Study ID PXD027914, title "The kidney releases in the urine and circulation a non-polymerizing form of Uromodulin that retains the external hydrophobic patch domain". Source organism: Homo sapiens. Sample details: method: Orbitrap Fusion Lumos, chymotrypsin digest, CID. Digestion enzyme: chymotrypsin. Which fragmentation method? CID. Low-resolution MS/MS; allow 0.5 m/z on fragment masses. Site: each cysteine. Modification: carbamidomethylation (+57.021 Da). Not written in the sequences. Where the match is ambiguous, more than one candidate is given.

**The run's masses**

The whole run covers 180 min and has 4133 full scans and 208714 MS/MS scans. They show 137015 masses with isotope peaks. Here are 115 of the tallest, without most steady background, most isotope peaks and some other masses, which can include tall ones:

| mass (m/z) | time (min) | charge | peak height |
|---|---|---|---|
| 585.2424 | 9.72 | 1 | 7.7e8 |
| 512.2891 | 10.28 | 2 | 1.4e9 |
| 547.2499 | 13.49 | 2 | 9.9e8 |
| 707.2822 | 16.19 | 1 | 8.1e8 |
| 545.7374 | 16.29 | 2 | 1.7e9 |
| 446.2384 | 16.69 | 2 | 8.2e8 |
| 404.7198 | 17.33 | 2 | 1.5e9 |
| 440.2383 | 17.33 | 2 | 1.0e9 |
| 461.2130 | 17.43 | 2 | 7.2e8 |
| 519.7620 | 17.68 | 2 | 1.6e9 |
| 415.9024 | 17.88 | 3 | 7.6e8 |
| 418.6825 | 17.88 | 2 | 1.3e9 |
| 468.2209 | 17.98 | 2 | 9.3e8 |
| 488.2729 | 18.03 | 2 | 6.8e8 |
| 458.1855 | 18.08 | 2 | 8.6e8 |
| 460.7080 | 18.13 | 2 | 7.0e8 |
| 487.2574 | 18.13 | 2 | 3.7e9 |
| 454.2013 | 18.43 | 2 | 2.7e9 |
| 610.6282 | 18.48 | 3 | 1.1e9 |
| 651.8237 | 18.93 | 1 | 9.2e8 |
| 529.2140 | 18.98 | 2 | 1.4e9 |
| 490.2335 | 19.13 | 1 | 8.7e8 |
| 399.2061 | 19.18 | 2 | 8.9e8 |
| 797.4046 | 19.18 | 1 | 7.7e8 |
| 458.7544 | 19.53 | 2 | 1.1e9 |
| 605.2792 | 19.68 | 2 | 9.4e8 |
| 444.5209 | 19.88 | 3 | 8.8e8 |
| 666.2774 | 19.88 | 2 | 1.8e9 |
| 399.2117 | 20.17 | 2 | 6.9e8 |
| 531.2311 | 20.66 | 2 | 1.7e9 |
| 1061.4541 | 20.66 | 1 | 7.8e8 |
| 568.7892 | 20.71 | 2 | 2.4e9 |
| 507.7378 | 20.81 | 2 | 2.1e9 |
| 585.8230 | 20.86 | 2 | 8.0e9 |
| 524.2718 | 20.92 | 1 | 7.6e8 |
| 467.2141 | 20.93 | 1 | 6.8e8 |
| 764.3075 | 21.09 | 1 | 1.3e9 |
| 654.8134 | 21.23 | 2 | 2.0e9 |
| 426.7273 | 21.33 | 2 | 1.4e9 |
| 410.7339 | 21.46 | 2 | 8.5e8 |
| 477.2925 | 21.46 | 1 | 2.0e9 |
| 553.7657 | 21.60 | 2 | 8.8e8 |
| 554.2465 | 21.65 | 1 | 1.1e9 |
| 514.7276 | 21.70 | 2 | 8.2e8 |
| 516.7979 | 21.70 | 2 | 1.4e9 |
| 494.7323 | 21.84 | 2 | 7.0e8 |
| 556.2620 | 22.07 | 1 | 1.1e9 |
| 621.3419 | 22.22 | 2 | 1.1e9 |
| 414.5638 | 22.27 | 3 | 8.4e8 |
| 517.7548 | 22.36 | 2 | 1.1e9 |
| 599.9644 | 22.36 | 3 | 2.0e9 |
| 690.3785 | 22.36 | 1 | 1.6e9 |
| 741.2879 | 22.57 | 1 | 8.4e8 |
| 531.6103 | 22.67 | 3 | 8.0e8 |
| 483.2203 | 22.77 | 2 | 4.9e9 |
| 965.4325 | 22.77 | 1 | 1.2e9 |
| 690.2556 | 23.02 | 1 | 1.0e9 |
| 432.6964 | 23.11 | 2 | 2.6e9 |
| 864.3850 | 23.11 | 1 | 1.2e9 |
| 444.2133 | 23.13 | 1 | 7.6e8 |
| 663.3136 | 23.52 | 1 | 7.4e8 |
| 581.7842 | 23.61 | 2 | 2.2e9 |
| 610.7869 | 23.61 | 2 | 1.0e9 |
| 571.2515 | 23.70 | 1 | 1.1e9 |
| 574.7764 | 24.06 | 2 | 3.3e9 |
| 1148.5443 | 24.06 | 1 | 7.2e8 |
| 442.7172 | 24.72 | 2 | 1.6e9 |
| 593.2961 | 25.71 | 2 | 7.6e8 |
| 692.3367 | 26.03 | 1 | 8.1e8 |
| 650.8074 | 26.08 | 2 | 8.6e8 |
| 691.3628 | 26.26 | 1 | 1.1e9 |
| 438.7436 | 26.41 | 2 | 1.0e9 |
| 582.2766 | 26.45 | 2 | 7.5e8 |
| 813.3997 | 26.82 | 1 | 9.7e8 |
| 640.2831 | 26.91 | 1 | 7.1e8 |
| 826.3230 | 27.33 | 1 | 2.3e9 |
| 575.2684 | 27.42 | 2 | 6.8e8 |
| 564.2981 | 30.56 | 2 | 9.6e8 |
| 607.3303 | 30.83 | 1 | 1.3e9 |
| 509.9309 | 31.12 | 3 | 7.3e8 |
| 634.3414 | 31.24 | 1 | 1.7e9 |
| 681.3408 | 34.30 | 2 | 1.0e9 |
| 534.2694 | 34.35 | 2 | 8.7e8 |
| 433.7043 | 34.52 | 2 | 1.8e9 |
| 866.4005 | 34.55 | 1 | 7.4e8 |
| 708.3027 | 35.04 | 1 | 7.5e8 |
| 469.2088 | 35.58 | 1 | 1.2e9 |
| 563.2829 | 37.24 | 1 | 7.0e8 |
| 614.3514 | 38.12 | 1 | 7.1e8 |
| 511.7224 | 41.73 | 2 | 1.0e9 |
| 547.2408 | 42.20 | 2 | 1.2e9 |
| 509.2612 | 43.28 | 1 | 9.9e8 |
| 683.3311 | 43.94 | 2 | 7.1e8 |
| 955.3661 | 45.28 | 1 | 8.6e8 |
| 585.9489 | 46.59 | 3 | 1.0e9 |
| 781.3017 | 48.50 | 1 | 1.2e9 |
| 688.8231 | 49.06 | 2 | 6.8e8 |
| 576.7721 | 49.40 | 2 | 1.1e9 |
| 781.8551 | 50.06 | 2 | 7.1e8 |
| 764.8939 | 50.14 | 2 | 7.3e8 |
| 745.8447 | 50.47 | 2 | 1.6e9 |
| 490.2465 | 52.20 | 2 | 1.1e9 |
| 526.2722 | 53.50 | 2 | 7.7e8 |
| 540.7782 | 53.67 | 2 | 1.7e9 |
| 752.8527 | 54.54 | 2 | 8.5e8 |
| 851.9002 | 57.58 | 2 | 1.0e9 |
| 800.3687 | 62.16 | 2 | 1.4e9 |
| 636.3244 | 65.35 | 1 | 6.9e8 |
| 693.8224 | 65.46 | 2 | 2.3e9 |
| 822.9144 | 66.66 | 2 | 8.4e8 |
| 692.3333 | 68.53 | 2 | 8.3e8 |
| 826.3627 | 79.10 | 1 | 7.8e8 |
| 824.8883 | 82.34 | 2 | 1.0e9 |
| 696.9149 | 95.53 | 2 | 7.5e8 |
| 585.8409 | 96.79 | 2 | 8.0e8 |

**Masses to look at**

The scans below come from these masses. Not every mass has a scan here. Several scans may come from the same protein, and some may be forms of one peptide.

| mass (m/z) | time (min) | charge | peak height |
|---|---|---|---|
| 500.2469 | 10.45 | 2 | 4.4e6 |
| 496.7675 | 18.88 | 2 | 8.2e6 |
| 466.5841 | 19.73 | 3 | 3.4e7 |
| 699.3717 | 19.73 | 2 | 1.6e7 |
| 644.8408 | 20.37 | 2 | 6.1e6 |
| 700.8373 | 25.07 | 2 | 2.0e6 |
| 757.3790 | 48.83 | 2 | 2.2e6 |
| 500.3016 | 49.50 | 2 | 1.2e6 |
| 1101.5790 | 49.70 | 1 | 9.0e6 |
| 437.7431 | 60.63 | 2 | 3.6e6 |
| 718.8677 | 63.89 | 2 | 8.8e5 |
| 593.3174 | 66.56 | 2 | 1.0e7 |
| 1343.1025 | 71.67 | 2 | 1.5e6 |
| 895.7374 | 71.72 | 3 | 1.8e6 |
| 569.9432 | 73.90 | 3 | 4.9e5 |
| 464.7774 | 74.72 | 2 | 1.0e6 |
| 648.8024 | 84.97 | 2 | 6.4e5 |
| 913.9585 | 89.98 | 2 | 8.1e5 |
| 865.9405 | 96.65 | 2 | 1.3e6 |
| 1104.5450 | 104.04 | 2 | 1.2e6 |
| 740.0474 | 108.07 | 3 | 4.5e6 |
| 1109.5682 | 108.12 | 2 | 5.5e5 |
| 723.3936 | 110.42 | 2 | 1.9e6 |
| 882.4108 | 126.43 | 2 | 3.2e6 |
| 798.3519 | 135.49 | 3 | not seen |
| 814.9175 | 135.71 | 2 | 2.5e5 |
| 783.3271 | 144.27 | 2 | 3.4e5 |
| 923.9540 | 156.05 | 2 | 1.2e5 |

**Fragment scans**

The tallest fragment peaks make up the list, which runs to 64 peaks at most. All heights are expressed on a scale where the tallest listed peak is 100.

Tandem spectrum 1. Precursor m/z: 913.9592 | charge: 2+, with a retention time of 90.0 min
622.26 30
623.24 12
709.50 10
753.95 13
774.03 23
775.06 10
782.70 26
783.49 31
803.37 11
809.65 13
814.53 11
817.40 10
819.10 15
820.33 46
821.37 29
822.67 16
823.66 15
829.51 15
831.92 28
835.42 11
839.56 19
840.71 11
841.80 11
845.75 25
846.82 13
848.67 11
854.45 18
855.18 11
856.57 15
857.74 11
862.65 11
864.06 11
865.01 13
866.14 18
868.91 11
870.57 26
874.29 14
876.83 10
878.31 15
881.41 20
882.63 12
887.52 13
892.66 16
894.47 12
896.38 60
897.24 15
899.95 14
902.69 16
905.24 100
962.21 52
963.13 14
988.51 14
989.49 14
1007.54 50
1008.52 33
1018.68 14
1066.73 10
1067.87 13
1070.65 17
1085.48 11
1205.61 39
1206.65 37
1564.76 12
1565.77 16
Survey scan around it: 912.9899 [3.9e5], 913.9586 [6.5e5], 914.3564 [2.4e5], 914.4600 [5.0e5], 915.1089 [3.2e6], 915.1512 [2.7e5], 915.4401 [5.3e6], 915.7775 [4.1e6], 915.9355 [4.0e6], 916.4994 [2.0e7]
Peptide: LGGGSAGPKNPAPTPDFPF
ID confidence: fairly high
Lower-ranked matches: none in contention
Protein: Cadherin EGF LAG seven-pass G-type receptor 1 (CELSR1, Q9NYQ6)
Ion assignments:
  622.26 y5
  623.24 y5+i
  820.33 y7
  839.56 b10
  840.71 b10+i
  905.24 parent-H2O(2+)
  988.51 y9
  1007.54 b12
  1008.52 b12+i
  1085.48 y10-NH3
  1205.61 b14
  1206.65 b14+i
  1564.76 b17

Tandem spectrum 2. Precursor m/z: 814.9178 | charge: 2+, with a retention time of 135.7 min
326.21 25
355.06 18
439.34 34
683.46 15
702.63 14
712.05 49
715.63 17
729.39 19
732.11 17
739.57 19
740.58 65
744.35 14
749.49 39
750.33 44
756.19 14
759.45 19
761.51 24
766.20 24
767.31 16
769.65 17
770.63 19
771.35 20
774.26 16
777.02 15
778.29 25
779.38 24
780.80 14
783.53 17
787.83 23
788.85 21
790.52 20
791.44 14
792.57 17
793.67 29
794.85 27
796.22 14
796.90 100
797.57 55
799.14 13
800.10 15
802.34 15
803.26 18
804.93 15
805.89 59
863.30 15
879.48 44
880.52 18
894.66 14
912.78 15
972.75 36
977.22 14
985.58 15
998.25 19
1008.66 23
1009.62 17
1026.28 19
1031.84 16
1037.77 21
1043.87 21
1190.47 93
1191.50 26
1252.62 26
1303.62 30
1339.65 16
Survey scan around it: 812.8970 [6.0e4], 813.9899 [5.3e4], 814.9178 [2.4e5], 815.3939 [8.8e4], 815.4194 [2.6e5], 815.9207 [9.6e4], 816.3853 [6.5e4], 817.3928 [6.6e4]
Peptide: VILLPDDIEDESTGL
ID confidence: high
Lower-ranked matches: none in contention
Protein: Leukocyte elastase inhibitor (SERPINB1, P30740)
Ion assignments:
  326.21 b3
  439.34 b4
  750.33 y7
  805.89 parent-H2O(2+)
  863.30 y8
  879.48 b8
  880.52 b8+i
  1008.66 b9
  1009.62 b9+i
  1190.47 y11
  1191.50 y11+i
  1252.62 b11
  1303.62 y12
  1339.65 b12

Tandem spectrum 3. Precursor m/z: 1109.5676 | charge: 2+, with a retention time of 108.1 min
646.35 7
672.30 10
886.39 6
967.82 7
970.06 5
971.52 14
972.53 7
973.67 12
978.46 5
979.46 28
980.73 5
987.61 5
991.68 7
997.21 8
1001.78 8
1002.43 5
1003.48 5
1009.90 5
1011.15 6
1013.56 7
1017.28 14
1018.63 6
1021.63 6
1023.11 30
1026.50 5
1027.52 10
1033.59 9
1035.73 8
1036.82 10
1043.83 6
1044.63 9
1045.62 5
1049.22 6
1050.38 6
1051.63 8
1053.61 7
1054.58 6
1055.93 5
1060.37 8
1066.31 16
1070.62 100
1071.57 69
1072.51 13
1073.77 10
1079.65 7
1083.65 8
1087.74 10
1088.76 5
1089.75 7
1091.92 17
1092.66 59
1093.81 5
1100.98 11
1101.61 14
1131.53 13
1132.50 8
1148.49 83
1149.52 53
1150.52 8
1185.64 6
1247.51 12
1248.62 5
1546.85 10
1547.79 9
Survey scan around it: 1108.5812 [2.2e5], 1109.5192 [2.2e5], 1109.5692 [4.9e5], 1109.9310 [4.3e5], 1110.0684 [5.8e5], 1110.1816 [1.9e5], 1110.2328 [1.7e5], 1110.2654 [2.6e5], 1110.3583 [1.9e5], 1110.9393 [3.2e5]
Peptide: NNATRDTIFDVPVERVQPF
ID confidence: fairly high
Lower-ranked matches: none in contention
Protein: Gamma-butyrobetaine dioxygenase (BBOX1, O75936)
Ion assignments:
  646.35 y5
  672.30 b6
  886.39 b8
  971.52 y8
  972.53 y8+i
  1033.59 b9
  1053.61 y9-NH3
  1070.62 y9
  1071.57 y9+i
  1131.53 b10-NH3
  1132.50 b10-NH3+i
  1148.49 b10
  1149.52 b10+i
  1185.64 y10
  1247.51 b11
  1248.62 b11+i
  1546.85 y13
  1547.79 y13+i

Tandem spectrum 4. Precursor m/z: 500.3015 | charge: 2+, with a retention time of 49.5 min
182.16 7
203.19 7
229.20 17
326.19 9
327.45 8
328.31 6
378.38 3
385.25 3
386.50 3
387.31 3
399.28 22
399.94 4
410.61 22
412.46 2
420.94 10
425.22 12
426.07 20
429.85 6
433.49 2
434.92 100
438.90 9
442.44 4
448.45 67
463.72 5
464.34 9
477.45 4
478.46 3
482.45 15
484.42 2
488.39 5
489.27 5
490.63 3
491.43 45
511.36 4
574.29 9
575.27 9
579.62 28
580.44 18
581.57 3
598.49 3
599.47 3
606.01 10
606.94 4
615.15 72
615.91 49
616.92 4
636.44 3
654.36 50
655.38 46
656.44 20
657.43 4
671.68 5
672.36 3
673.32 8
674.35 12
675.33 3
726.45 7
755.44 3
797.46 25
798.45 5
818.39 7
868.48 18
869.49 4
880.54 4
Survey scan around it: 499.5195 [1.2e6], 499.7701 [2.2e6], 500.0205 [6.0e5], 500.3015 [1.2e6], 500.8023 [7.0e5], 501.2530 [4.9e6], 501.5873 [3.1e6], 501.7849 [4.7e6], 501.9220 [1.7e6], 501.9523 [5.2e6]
Peptide: RLGALSGAAAL
ID confidence: high
Lower-ranked matches: none in contention
Protein: Transmembrane protein 256 (TMEM256, Q8N2U0)
Ion assignments:
  203.19 y2
  327.45 b3
  399.28 b9(2+)
  434.92 b10(2+)
  491.43 parent-H2O(2+)
  511.36 b5
  598.49 b6
  673.32 y8
  726.45 b8
  797.46 b9
  798.45 b9+i
  868.48 b10
  869.49 b10+i

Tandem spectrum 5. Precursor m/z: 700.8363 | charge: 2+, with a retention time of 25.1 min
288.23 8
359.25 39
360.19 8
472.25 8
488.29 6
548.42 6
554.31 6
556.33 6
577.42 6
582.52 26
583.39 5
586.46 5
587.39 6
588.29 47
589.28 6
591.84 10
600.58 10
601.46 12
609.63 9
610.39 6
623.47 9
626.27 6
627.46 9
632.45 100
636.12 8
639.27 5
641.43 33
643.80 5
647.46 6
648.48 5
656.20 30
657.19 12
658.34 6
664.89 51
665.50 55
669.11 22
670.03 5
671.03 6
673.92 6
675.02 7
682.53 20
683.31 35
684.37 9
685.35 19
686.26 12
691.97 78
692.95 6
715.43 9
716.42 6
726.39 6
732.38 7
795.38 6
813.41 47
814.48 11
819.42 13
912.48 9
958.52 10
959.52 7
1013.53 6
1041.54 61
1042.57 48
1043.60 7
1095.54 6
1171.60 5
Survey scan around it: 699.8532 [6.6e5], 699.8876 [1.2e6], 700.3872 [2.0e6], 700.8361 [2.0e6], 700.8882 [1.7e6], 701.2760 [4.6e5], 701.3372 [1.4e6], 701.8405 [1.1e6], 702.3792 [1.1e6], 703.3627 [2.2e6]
Peptide: TQPPSASGSPGQSVT
ID confidence: fairly high
Lower-ranked matches: none in contention
Protein: Immunoglobulin lambda variable 2-8 (IGLV2-8, P01709)
Ion assignments:
  288.23 y3-H2O
  554.31 a6
  588.29 y6
  589.28 y6+i
  691.97 parent-H2O(2+)
  715.43 y8-NH3
  726.39 b8
  732.38 y8
  795.38 b9-H2O
  813.41 b9
  814.48 b9+i
  819.42 y9
  1095.54 b12
  1171.60 y13

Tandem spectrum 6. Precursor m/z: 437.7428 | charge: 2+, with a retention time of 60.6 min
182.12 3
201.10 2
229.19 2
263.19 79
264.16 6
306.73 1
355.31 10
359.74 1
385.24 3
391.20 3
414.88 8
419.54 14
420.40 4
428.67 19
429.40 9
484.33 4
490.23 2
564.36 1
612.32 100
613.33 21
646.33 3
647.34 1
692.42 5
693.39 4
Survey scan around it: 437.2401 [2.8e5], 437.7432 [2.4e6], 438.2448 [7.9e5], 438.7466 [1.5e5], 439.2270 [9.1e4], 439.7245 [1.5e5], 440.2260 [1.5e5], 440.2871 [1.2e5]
Peptide: VERVQPF
ID confidence: fairly high
Lower-ranked matches: DLRVQPF - very low
The evidence is split between these peptides.
Protein: Gamma-butyrobetaine dioxygenase (BBOX1, O75936)
Ion assignments for the first candidate:
  201.10 a2
  263.19 y2
  355.31 b6(2+)
  385.24 b3
  391.20 y3
  428.67 parent-H2O(2+)
  484.33 b4
  612.32 b5
  613.33 b5+i
  646.33 y5
  647.34 y5+i
  692.42 b6-NH3

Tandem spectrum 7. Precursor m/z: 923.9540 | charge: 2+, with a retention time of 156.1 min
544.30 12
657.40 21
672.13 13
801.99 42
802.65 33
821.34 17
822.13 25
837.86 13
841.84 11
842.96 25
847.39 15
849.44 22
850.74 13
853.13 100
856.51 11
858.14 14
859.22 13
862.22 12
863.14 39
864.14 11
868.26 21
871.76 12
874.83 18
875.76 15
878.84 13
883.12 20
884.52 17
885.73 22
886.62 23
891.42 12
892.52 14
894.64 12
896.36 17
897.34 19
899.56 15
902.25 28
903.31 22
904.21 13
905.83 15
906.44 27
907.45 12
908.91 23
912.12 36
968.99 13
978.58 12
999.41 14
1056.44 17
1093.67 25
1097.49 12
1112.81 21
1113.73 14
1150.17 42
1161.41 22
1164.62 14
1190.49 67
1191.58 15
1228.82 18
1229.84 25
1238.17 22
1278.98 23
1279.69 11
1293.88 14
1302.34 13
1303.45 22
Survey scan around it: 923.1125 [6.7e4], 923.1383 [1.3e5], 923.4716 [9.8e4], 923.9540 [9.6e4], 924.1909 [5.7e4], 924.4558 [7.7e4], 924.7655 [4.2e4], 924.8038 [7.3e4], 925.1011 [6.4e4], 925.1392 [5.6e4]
Relative to scan 2, this peptide measures about 218.07 Da heavier. Recurring here: that scan's y8, y11 and y12. Moved by the same mass: scan 2's b3 to 544.30 (b5 here), b4 to 657.40 (b6 here), b8 to 1097.49 (b10 here).
Peptide: SMVILLPDDIEDESTGL
ID confidence: low
Lower-ranked matches: none in contention
Protein: Leukocyte elastase inhibitor (SERPINB1, P30740), if the peptide is right
Ion assignments:
  544.30 b5
  657.40 b6
  863.14 y8
  864.14 y8+i
  978.58 y9
  1097.49 b10
  1190.49 y11
  1191.58 y11+i
  1303.45 y12

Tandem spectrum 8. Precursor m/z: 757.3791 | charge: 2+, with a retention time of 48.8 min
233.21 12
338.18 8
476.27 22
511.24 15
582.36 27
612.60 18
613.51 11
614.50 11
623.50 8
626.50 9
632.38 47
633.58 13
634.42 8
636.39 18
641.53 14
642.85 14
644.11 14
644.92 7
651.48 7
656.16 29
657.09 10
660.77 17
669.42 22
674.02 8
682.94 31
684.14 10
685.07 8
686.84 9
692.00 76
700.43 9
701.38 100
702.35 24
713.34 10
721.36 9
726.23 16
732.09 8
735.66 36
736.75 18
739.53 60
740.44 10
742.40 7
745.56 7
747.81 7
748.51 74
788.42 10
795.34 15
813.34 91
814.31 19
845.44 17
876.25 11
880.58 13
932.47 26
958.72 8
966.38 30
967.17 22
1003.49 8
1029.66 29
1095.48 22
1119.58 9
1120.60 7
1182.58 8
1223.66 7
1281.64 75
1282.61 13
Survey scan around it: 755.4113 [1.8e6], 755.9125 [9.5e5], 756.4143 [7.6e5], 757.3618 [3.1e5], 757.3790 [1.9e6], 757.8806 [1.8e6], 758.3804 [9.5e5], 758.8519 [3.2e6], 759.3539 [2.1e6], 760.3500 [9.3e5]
Compared with scan 5, the neutral mass is about 113.09 Da heavier. Shared peaks include that scan's b8, b9 and b12. Moved by the same mass: scan 5's y6 to 701.38 (y7 here), y8 to 845.44 (y9 here), y9 to 932.47 (y10 here).
Peptide: TQPPSASGSPGQSVTI
ID confidence: high
Lower-ranked matches: none in contention
Protein: Immunoglobulin lambda variable 2-8 (IGLV2-8, P01709)
Ion assignments:
  233.21 y2
  511.24 b5
  582.36 b6
  651.48 b7-H2O
  669.42 b7
  701.38 y7
  702.35 y7+i
  726.23 b8
  748.51 parent-H2O(2+)
  788.42 y8
  795.34 b9-H2O
  813.34 b9
  814.31 b9+i
  845.44 y9
  932.47 y10
  1003.49 y11
  1095.48 b12
  1182.58 b13
  1281.64 b14
  1282.61 b14+i

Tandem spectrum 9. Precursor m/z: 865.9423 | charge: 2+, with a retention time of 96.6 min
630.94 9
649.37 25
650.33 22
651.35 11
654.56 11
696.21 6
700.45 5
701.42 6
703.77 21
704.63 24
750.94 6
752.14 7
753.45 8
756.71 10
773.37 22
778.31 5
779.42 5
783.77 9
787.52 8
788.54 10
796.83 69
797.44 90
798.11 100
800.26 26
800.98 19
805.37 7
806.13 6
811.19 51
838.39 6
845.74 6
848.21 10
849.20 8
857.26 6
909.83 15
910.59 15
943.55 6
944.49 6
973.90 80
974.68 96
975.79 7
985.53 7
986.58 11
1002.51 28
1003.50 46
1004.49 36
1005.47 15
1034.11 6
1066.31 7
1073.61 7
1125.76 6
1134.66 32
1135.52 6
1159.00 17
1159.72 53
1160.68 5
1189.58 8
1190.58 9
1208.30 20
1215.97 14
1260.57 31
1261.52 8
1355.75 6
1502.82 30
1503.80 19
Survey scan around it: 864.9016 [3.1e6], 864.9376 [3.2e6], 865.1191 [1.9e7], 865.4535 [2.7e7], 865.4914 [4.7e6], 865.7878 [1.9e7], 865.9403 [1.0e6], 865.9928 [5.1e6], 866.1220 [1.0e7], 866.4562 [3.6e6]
Peptide: no reliable match

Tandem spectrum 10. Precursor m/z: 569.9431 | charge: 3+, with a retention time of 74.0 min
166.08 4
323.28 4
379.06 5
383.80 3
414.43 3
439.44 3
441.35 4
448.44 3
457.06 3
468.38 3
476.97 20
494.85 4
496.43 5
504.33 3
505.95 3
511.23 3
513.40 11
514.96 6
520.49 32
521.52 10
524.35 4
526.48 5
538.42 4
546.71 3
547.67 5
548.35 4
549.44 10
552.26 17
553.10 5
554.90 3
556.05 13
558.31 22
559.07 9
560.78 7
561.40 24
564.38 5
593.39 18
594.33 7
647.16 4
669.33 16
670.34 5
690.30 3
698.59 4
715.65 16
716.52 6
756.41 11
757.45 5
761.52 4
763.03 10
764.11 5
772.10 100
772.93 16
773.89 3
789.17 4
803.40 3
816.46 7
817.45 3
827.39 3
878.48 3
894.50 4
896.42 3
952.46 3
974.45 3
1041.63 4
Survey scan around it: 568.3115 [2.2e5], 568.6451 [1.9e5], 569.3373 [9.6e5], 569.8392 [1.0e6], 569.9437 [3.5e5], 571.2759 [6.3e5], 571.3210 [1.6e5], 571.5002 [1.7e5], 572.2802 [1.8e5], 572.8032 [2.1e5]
Peptide: GAHGAQFPDAYGKELF
ID confidence: high
Lower-ranked matches: none in contention
Protein: Transmembrane protein 256 (TMEM256, Q8N2U0)
Ion assignments:
  166.08 y1
  323.28 b4
  383.80 b8(2+)
  441.35 b9(2+)
  476.97 b10(2+)
  504.33 b6-H2O
  520.49 y9(2+)
  549.44 b11-H2O(2+)
  558.31 b11(2+)
  593.39 y5
  594.33 y5+i
  669.33 b7
  670.34 b7+i
  715.65 b14(2+)
  756.41 y6
  757.45 y6+i
  763.03 b15-H2O(2+)
  772.10 b15(2+)
  827.39 y7
  952.46 b10

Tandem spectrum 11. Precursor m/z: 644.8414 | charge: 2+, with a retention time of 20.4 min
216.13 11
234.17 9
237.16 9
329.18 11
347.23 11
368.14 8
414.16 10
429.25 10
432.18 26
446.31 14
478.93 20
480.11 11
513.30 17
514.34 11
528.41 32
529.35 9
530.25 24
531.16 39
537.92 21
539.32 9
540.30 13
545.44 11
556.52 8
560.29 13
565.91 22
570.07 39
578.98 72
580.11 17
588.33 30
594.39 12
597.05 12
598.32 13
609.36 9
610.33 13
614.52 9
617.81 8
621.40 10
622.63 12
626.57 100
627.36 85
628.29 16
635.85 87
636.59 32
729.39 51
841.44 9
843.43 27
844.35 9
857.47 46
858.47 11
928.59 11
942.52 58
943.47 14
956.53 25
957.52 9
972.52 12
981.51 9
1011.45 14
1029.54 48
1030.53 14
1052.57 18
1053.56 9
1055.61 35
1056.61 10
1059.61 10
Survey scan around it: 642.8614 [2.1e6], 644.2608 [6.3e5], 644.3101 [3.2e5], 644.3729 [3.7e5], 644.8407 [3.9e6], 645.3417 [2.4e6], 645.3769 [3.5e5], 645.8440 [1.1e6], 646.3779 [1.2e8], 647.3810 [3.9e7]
Peptide: TGASDKPGEVSKL
ID confidence: high
Lower-ranked matches: none in contention
Protein: Gamma-butyrobetaine dioxygenase (BBOX1, O75936)
Ion assignments:
  329.18 b7(2+) or y3-H2O
  347.23 y3
  414.16 b5-H2O
  429.25 y4-NH3 or y8(2+)
  432.18 b5
  446.31 y4
  560.29 b6
  565.91 y11(2+)
  594.39 y12(2+)
  635.85 parent-H2O(2+)
  729.39 y7
  843.43 b9
  844.35 b9+i
  857.47 y8
  858.47 y8+i
  942.52 b10
  943.47 b10+i
  972.52 y9
  1011.45 b11-H2O
  1029.54 b11
  1030.53 b11+i
  1059.61 y10

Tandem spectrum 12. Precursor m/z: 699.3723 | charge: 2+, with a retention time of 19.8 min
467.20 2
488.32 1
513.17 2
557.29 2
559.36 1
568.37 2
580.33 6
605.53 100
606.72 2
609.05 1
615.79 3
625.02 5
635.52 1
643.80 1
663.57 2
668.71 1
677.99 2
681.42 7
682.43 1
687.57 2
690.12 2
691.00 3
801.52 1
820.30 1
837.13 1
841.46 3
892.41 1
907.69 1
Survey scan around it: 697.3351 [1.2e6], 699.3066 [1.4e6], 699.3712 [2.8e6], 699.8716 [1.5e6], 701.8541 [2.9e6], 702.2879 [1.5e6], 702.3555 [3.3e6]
Peptide: YQQHPGKAPKLM
ID confidence: fairly high
Lower-ranked matches: none in contention
Protein: Immunoglobulin lambda variable 2-8 (IGLV2-8, P01709) (or a close relative)
Ion assignments:
  625.02 b11(2+)
  687.57 y6
  841.46 y8

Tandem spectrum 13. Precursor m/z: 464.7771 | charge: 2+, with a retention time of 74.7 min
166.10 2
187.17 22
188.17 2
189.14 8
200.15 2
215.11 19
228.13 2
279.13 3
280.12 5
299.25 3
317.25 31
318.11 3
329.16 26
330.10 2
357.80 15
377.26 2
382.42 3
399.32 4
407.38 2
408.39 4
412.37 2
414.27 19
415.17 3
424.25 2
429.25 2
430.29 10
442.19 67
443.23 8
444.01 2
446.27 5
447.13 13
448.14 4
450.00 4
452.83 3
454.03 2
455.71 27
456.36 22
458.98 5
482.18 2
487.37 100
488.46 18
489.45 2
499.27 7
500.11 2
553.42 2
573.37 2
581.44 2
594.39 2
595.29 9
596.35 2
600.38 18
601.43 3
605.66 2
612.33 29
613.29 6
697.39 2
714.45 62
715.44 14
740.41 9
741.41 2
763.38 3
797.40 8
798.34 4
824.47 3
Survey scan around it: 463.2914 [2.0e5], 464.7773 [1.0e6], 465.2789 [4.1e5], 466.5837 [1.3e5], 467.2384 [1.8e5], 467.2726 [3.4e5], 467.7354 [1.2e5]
Peptide: DVNIGIKGL
ID confidence: high
Lower-ranked matches: none in contention
Protein: Gamma-butyrobetaine dioxygenase (BBOX1, O75936)
Ion assignments:
  187.17 a2
  189.14 y2
  215.11 b2
  299.25 y3-H2O
  317.25 y3
  329.16 b3
  357.80 y7(2+)
  407.38 y8(2+)
  414.27 a4
  424.25 b4-H2O
  430.29 y4
  442.19 b4
  443.23 b4+i
  455.71 parent-H2O(2+)
  482.18 b5-NH3
  487.37 y5
  488.46 y5+i
  499.27 b5
  500.11 b5+i
  595.29 b6-NH3
  596.35 b6-NH3+i
  600.38 y6
  601.43 y6+i
  612.33 b6
  613.29 b6+i
  714.45 y7
  715.44 y7+i
  740.41 b7
  741.41 b7+i
  797.40 b8
  798.34 b8+i

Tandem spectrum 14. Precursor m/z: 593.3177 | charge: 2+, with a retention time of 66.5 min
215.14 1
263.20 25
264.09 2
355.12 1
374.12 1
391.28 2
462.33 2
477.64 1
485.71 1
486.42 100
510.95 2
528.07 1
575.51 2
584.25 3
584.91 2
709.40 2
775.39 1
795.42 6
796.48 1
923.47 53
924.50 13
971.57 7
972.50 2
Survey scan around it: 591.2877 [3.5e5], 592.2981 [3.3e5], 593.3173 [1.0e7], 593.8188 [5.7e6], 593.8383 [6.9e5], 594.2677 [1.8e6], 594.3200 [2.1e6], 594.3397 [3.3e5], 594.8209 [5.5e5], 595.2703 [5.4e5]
Against scan 6, this peptide measures about 311.15 Da heavier. Shared peaks include that scan's y2 and y3. Shifted by that mass, divided by the ion's charge: scan 6's b4 to 795.42 (b7 here), b5 to 923.47 (b8 here), b6(2+) to 510.95 (b9(2+) here).
Peptide: DVPVERVQPF
ID confidence: high
Lower-ranked matches: none in contention
Protein: Gamma-butyrobetaine dioxygenase (BBOX1, O75936)
Ion assignments:
  215.14 b2
  263.20 y2
  391.28 y3
  486.42 y8(2+)
  510.95 b9(2+)
  584.25 parent-H2O(2+)
  795.42 b7
  796.48 b7+i
  923.47 b8
  924.50 b8+i
  971.57 y8
  972.50 y8+i

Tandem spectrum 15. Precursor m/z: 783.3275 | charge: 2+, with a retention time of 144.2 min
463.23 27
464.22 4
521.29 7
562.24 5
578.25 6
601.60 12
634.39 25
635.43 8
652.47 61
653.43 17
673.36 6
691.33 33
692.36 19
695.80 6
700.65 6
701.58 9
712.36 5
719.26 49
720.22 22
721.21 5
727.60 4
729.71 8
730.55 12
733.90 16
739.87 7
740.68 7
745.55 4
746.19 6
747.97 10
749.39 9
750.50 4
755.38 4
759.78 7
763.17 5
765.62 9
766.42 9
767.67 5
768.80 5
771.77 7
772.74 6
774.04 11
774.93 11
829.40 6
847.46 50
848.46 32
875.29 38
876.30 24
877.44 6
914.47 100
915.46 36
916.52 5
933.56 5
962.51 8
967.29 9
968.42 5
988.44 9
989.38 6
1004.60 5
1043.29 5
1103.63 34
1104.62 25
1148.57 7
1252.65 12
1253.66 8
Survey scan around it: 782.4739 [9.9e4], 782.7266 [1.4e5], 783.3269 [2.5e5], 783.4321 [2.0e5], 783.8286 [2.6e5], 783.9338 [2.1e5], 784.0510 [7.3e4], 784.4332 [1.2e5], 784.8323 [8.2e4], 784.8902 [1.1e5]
Peptide: VDFTDIGVDYCDF
ID confidence: high
Lower-ranked matches: none in contention
Protein: Gamma-butyrobetaine dioxygenase (BBOX1, O75936)
Ion assignments:
  463.23 b4
  464.22 b4+i
  578.25 b5
  673.36 b6-H2O
  691.33 b6
  692.36 b6+i
  719.26 y5
  720.22 y5+i
  829.40 b8-H2O
  847.46 b8
  848.46 b8+i
  875.29 y7
  876.30 y7+i
  962.51 b9
  988.44 y8
  989.38 y8+i
  1103.63 y9
  1104.62 y9+i

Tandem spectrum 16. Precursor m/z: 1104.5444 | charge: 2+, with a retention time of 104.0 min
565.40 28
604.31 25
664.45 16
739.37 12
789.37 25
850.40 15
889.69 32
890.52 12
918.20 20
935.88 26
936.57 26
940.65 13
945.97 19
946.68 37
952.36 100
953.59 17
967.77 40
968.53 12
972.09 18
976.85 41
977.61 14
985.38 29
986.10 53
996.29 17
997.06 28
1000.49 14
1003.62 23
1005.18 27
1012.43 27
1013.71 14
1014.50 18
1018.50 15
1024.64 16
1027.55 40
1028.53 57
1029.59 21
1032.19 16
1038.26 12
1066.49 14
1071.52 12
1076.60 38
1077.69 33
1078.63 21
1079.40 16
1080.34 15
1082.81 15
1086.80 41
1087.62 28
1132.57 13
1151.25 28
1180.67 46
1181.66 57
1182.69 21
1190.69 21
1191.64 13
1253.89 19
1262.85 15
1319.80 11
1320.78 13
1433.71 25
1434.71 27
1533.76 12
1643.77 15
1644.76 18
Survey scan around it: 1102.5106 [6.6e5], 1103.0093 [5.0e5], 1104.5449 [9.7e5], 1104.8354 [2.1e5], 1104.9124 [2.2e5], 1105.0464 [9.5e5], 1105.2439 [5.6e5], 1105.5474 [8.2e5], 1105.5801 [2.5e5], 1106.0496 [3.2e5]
Peptide: TTTTGDVVNENPEWVKVVGY
ID confidence: high
Lower-ranked matches: none in contention
Protein: Soluble calcium-activated nucleotidase 1 (CANT1, Q8WVQ1)
Ion assignments:
  565.40 y5
  664.45 y6
  850.40 y7
  889.69 b9
  890.52 b9+i
  1000.49 b10-H2O
  1003.62 y18(2+)
  1018.50 b10
  1076.60 y9
  1132.57 b11
  1190.69 y10
  1191.64 y10+i
  1319.80 y11
  1433.71 y12
  1434.71 y12+i
  1643.77 b15
  1644.76 b15+i

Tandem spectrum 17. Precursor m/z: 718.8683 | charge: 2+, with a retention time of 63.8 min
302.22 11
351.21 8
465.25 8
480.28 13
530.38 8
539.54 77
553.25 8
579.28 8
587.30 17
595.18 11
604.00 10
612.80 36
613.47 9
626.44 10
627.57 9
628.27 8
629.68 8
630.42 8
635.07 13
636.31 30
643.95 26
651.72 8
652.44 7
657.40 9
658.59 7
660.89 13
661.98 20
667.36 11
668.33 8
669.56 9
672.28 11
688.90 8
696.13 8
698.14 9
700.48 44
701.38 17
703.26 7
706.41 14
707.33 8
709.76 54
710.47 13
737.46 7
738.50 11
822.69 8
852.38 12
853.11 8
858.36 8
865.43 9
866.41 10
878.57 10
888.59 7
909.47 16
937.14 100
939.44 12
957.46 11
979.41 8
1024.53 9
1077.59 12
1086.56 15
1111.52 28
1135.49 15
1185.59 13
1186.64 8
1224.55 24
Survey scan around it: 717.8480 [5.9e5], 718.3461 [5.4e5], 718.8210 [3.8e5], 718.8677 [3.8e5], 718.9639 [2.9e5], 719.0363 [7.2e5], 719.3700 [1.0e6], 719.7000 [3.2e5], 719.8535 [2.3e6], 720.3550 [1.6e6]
Peptide: VILSDGDGTVEKGF
ID confidence: high
Lower-ranked matches: none in contention
Protein: Soluble calcium-activated nucleotidase 1 (CANT1, Q8WVQ1)
Ion assignments:
  351.21 y3
  480.28 y4
  579.28 y5
  612.80 y12(2+)
  669.56 y13(2+)
  700.48 b7
  701.38 b7+i
  709.76 parent-H2O(2+)
  737.46 y7
  852.38 y8
  858.36 b9
  909.47 y9
  939.44 b10-H2O
  957.46 b10
  1024.53 y10
  1086.56 b11
  1111.52 y11
  1224.55 y12

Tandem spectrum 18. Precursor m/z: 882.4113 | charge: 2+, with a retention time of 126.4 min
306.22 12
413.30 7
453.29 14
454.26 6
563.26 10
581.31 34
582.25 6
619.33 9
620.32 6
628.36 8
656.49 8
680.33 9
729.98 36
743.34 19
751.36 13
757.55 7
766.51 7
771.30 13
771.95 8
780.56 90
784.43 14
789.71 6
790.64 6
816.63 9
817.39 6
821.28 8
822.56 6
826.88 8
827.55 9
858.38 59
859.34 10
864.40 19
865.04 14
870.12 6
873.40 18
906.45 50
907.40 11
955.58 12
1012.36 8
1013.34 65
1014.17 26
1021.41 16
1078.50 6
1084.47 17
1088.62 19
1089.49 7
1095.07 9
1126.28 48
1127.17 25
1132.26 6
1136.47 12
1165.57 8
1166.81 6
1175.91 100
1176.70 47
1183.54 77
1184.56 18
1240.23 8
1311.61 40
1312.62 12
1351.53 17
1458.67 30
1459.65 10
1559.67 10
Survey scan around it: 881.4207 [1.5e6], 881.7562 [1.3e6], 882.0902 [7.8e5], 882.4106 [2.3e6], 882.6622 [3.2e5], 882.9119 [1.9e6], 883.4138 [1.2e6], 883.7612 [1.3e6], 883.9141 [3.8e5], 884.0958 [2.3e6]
Peptide: VVDVSQDDPEVQFTW
ID confidence: high
Lower-ranked matches: none in contention
Ion assignments:
  306.22 y2
  413.30 b4
  453.29 y3
  454.26 y3+i
  563.26 y4-H2O
  581.31 y4
  582.25 y4+i
  628.36 b6
  680.33 y5
  743.34 b7
  858.38 b8
  859.34 b8+i
  873.40 parent-H2O(2+)
  906.45 y7
  907.40 y7+i
  955.58 b9
  1021.41 y8
  1084.47 b10
  1136.47 y9
  1165.57 b11-H2O
  1183.54 b11
  1184.56 b11+i
  1311.61 b12
  1312.62 b12+i
  1351.53 y11
  1458.67 b13
  1459.65 b13+i
  1559.67 b14

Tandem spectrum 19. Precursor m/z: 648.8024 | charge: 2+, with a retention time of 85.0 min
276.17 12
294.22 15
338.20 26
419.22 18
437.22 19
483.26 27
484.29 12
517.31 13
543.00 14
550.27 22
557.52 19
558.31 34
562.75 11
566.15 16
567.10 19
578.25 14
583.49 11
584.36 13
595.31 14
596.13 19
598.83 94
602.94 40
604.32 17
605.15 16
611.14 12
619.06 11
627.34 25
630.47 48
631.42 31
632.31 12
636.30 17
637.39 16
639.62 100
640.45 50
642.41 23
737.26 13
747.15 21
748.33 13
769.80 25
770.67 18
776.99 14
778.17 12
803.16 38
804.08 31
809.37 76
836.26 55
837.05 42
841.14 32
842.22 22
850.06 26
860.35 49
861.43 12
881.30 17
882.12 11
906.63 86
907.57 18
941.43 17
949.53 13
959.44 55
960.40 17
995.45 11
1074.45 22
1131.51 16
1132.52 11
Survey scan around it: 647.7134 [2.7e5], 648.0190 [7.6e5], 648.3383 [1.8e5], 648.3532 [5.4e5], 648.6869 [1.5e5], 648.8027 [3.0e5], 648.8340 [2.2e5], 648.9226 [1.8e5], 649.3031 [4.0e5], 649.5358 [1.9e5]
Peptide: TVTGGDSEIVDGF
ID confidence: high
Lower-ranked matches: none in contention
Protein: Gamma-butyrobetaine dioxygenase (BBOX1, O75936)
Ion assignments:
  338.20 y3
  437.22 y4
  550.27 y5
  639.62 parent-H2O(2+)
  747.15 b8
  860.35 b9
  861.43 b9+i
  881.30 y8
  882.12 y8+i
  941.43 b10-H2O
  959.44 b10
  960.40 b10+i
  995.45 y10
  1074.45 b11
  1131.51 b12
  1132.52 b12+i

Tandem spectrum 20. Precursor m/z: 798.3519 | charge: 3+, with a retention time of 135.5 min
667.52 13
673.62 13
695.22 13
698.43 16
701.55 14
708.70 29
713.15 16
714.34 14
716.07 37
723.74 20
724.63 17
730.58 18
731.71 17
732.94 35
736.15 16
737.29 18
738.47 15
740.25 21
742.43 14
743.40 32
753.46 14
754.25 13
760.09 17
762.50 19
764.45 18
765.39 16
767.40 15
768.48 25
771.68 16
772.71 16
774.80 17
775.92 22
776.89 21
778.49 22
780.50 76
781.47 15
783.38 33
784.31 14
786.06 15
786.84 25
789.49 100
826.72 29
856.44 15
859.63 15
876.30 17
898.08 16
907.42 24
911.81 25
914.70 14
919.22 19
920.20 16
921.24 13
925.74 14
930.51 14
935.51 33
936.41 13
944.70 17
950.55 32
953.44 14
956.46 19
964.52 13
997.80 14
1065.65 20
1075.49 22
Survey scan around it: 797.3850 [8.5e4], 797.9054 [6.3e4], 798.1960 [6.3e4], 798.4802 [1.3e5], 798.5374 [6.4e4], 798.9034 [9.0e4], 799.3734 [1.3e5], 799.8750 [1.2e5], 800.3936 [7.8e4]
Peptide: unknown

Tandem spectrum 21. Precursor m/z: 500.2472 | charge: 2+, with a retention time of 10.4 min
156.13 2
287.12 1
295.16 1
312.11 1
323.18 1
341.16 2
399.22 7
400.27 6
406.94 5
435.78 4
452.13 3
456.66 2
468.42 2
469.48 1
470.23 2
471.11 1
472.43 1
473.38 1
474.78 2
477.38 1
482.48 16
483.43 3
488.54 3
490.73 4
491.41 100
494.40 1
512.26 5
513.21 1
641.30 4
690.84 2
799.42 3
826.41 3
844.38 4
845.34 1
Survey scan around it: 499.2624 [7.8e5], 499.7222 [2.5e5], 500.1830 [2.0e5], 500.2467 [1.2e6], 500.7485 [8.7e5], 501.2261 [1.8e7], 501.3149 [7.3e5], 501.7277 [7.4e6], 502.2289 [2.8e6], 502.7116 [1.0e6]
Peptide: EAGTEISRH
ID confidence: high
Lower-ranked matches: none in contention
Protein: Gamma-butyrobetaine dioxygenase (BBOX1, O75936)
Ion assignments:
  156.13 y1
  341.16 b4-H2O
  399.22 y3
  435.78 y8(2+)
  470.23 b5-H2O
  491.41 parent-H2O(2+)
  512.26 y4
  513.21 y4+i
  641.30 y5
  799.42 y7
  826.41 b8-H2O
  844.38 b8
  845.34 b8+i

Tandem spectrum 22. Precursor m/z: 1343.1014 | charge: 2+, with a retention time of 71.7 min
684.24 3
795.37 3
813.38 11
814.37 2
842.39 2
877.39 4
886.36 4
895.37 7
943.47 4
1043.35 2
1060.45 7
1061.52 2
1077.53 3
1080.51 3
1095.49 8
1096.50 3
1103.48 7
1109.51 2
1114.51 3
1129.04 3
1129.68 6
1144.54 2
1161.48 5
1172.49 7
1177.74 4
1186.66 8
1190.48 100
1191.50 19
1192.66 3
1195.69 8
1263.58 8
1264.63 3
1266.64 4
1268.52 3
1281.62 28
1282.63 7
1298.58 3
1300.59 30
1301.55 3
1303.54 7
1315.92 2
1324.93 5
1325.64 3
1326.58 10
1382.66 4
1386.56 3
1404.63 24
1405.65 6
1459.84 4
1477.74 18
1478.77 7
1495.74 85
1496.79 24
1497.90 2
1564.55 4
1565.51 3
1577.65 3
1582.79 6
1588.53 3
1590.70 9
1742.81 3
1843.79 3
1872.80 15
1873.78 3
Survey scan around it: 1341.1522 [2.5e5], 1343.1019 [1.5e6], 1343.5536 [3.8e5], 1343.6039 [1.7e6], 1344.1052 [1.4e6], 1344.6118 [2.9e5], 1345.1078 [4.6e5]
Relative to scan 8, this peptide measures about 1171.44 Da heavier. Shared peaks include that scan's b9, b12 and b14. Shifted by that mass: that scan's y2 to 1404.63 (y14 here), y7 to 1872.80 (y19 here).
Peptide: TQPPSASGSPGQSVTISCTGTSSDVGGY
ID confidence: fairly high
Lower-ranked matches: none in contention
Protein: Immunoglobulin lambda variable 2-8 (IGLV2-8, P01709)
Ion assignments:
  684.24 y7
  795.37 b9-H2O
  813.38 b9
  814.37 b9+i
  842.39 y9
  943.47 y10
  1077.53 b12-H2O
  1095.49 b12
  1096.50 b12+i
  1103.48 y11
  1172.49 y12-H2O
  1190.48 y12
  1191.50 y12+i
  1263.58 b14-H2O
  1281.62 b14
  1282.63 b14+i
  1303.54 y13
  1382.66 b15
  1386.56 y14-H2O
  1404.63 y14
  1405.65 y14+i
  1477.74 b16-H2O
  1495.74 b16
  1496.79 b16+i
  1582.79 b17
  1590.70 y16
  1742.81 b18
  1843.79 b19
  1872.80 y19
  1873.78 y19+i

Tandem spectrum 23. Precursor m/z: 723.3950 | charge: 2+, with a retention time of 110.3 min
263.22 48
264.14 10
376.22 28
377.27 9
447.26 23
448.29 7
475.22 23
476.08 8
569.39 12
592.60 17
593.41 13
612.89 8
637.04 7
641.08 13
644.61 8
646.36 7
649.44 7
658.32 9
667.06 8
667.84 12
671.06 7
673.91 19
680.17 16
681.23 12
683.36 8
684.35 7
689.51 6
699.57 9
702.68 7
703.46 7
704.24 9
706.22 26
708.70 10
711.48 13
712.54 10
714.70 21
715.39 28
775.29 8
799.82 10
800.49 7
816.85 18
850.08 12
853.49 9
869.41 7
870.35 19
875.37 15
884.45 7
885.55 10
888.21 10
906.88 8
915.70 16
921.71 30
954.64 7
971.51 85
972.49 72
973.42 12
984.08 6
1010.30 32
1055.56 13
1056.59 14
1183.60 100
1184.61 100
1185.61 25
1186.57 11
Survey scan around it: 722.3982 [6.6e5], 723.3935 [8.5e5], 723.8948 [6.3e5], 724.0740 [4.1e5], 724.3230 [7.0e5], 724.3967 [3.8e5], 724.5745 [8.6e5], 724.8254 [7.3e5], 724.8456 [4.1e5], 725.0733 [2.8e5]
Against scan 14, this peptide measures about 260.15 Da heavier. Shared peaks include that scan's y2 and y8. Shifted by that mass, divided by the ion's charge: that scan's b2 to 475.22 (b4 here), b7 to 1055.56 (b9 here), b8 to 1183.60 (b10 here), b9(2+) to 641.08 (b11(2+) here).
Peptide: IFDVPVERVQPF
ID confidence: high
Lower-ranked matches: none in contention
Protein: Gamma-butyrobetaine dioxygenase (BBOX1, O75936)
Ion assignments:
  263.22 y2
  376.22 b3
  377.27 b3+i
  447.26 a4
  475.22 b4
  476.08 b4+i
  641.08 b11(2+)
  646.36 y5
  667.06 y11(2+)
  775.29 y6
  800.49 b7
  971.51 y8
  1055.56 b9
  1183.60 b10
  1185.61 y10
  1186.57 y10+i

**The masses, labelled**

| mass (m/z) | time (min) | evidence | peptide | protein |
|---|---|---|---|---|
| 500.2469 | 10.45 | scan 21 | EAGTEISRH | BBOX1 |
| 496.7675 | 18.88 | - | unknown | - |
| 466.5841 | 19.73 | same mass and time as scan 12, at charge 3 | YQQHPGKAPKLM | IGLV2-8 (or a close relative) |
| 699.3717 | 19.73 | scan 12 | YQQHPGKAPKLM | IGLV2-8 (or a close relative) |
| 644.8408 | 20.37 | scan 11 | TGASDKPGEVSKL | BBOX1 |
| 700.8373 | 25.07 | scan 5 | TQPPSASGSPGQSVT | IGLV2-8 |
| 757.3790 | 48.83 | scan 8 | TQPPSASGSPGQSVTI | IGLV2-8 |
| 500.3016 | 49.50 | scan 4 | RLGALSGAAAL | TMEM256 |
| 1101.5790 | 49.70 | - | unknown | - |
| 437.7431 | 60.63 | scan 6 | VERVQPF | BBOX1 |
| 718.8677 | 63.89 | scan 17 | VILSDGDGTVEKGF | CANT1 |
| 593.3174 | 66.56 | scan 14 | DVPVERVQPF | BBOX1 |
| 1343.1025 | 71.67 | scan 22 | TQPPSASGSPGQSVTISCTGTSSDVGGY | IGLV2-8 |
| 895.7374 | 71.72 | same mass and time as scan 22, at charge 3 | TQPPSASGSPGQSVTISCTGTSSDVGGY | IGLV2-8 |
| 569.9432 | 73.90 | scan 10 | GAHGAQFPDAYGKELF | TMEM256 |
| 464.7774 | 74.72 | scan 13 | DVNIGIKGL | BBOX1 |
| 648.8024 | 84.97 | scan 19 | TVTGGDSEIVDGF | BBOX1 |
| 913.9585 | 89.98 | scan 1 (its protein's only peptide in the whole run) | LGGGSAGPKNPAPTPDFPF | CELSR1 (rests on one peptide) |
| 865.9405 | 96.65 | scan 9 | unknown | - |
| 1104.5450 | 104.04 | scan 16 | TTTTGDVVNENPEWVKVVGY | CANT1 |
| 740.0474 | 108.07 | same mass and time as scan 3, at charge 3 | NNATRDTIFDVPVERVQPF | BBOX1 |
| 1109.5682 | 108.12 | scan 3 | NNATRDTIFDVPVERVQPF | BBOX1 |
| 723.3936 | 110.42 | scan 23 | IFDVPVERVQPF | BBOX1 |
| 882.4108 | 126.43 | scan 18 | VVDVSQDDPEVQFTW | - |
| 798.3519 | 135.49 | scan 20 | unknown | - |
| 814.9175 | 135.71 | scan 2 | VILLPDDIEDESTGL | SERPINB1 |
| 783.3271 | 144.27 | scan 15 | VDFTDIGVDYCDF | BBOX1 |
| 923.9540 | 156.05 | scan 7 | SMVILLPDDIEDESTGL (uncertain) | SERPINB1, if the peptide is right |

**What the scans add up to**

- Scans 3, 6, 11, 13, 14, 15, 19, 21 and 23: 9 peptides of Gamma-butyrobetaine dioxygenase (BBOX1, O75936). These scans cover residues 59-67, 153-165, 223-235, 257-269, 292-310 and 353-361 of its 387 residues.
- Scans 4 and 10: 2 peptides of Transmembrane protein 256 (TMEM256, Q8N2U0). These scans cover residues 10-20 and 26-41 of its 113 residues.
- Scans 5, 8, 12 and 22: 4 peptides of Immunoglobulin lambda variable 2-8 (IGLV2-8, P01709). These scans cover residues 24-51 and 57-68 of its 118 residues. 1 of the peptides could also come from a close relative.
- Scans 16 and 17: 2 peptides of Soluble calcium-activated nucleotidase 1 (CANT1, Q8WVQ1). These scans cover residues 199-212 and 234-253 of its 401 residues.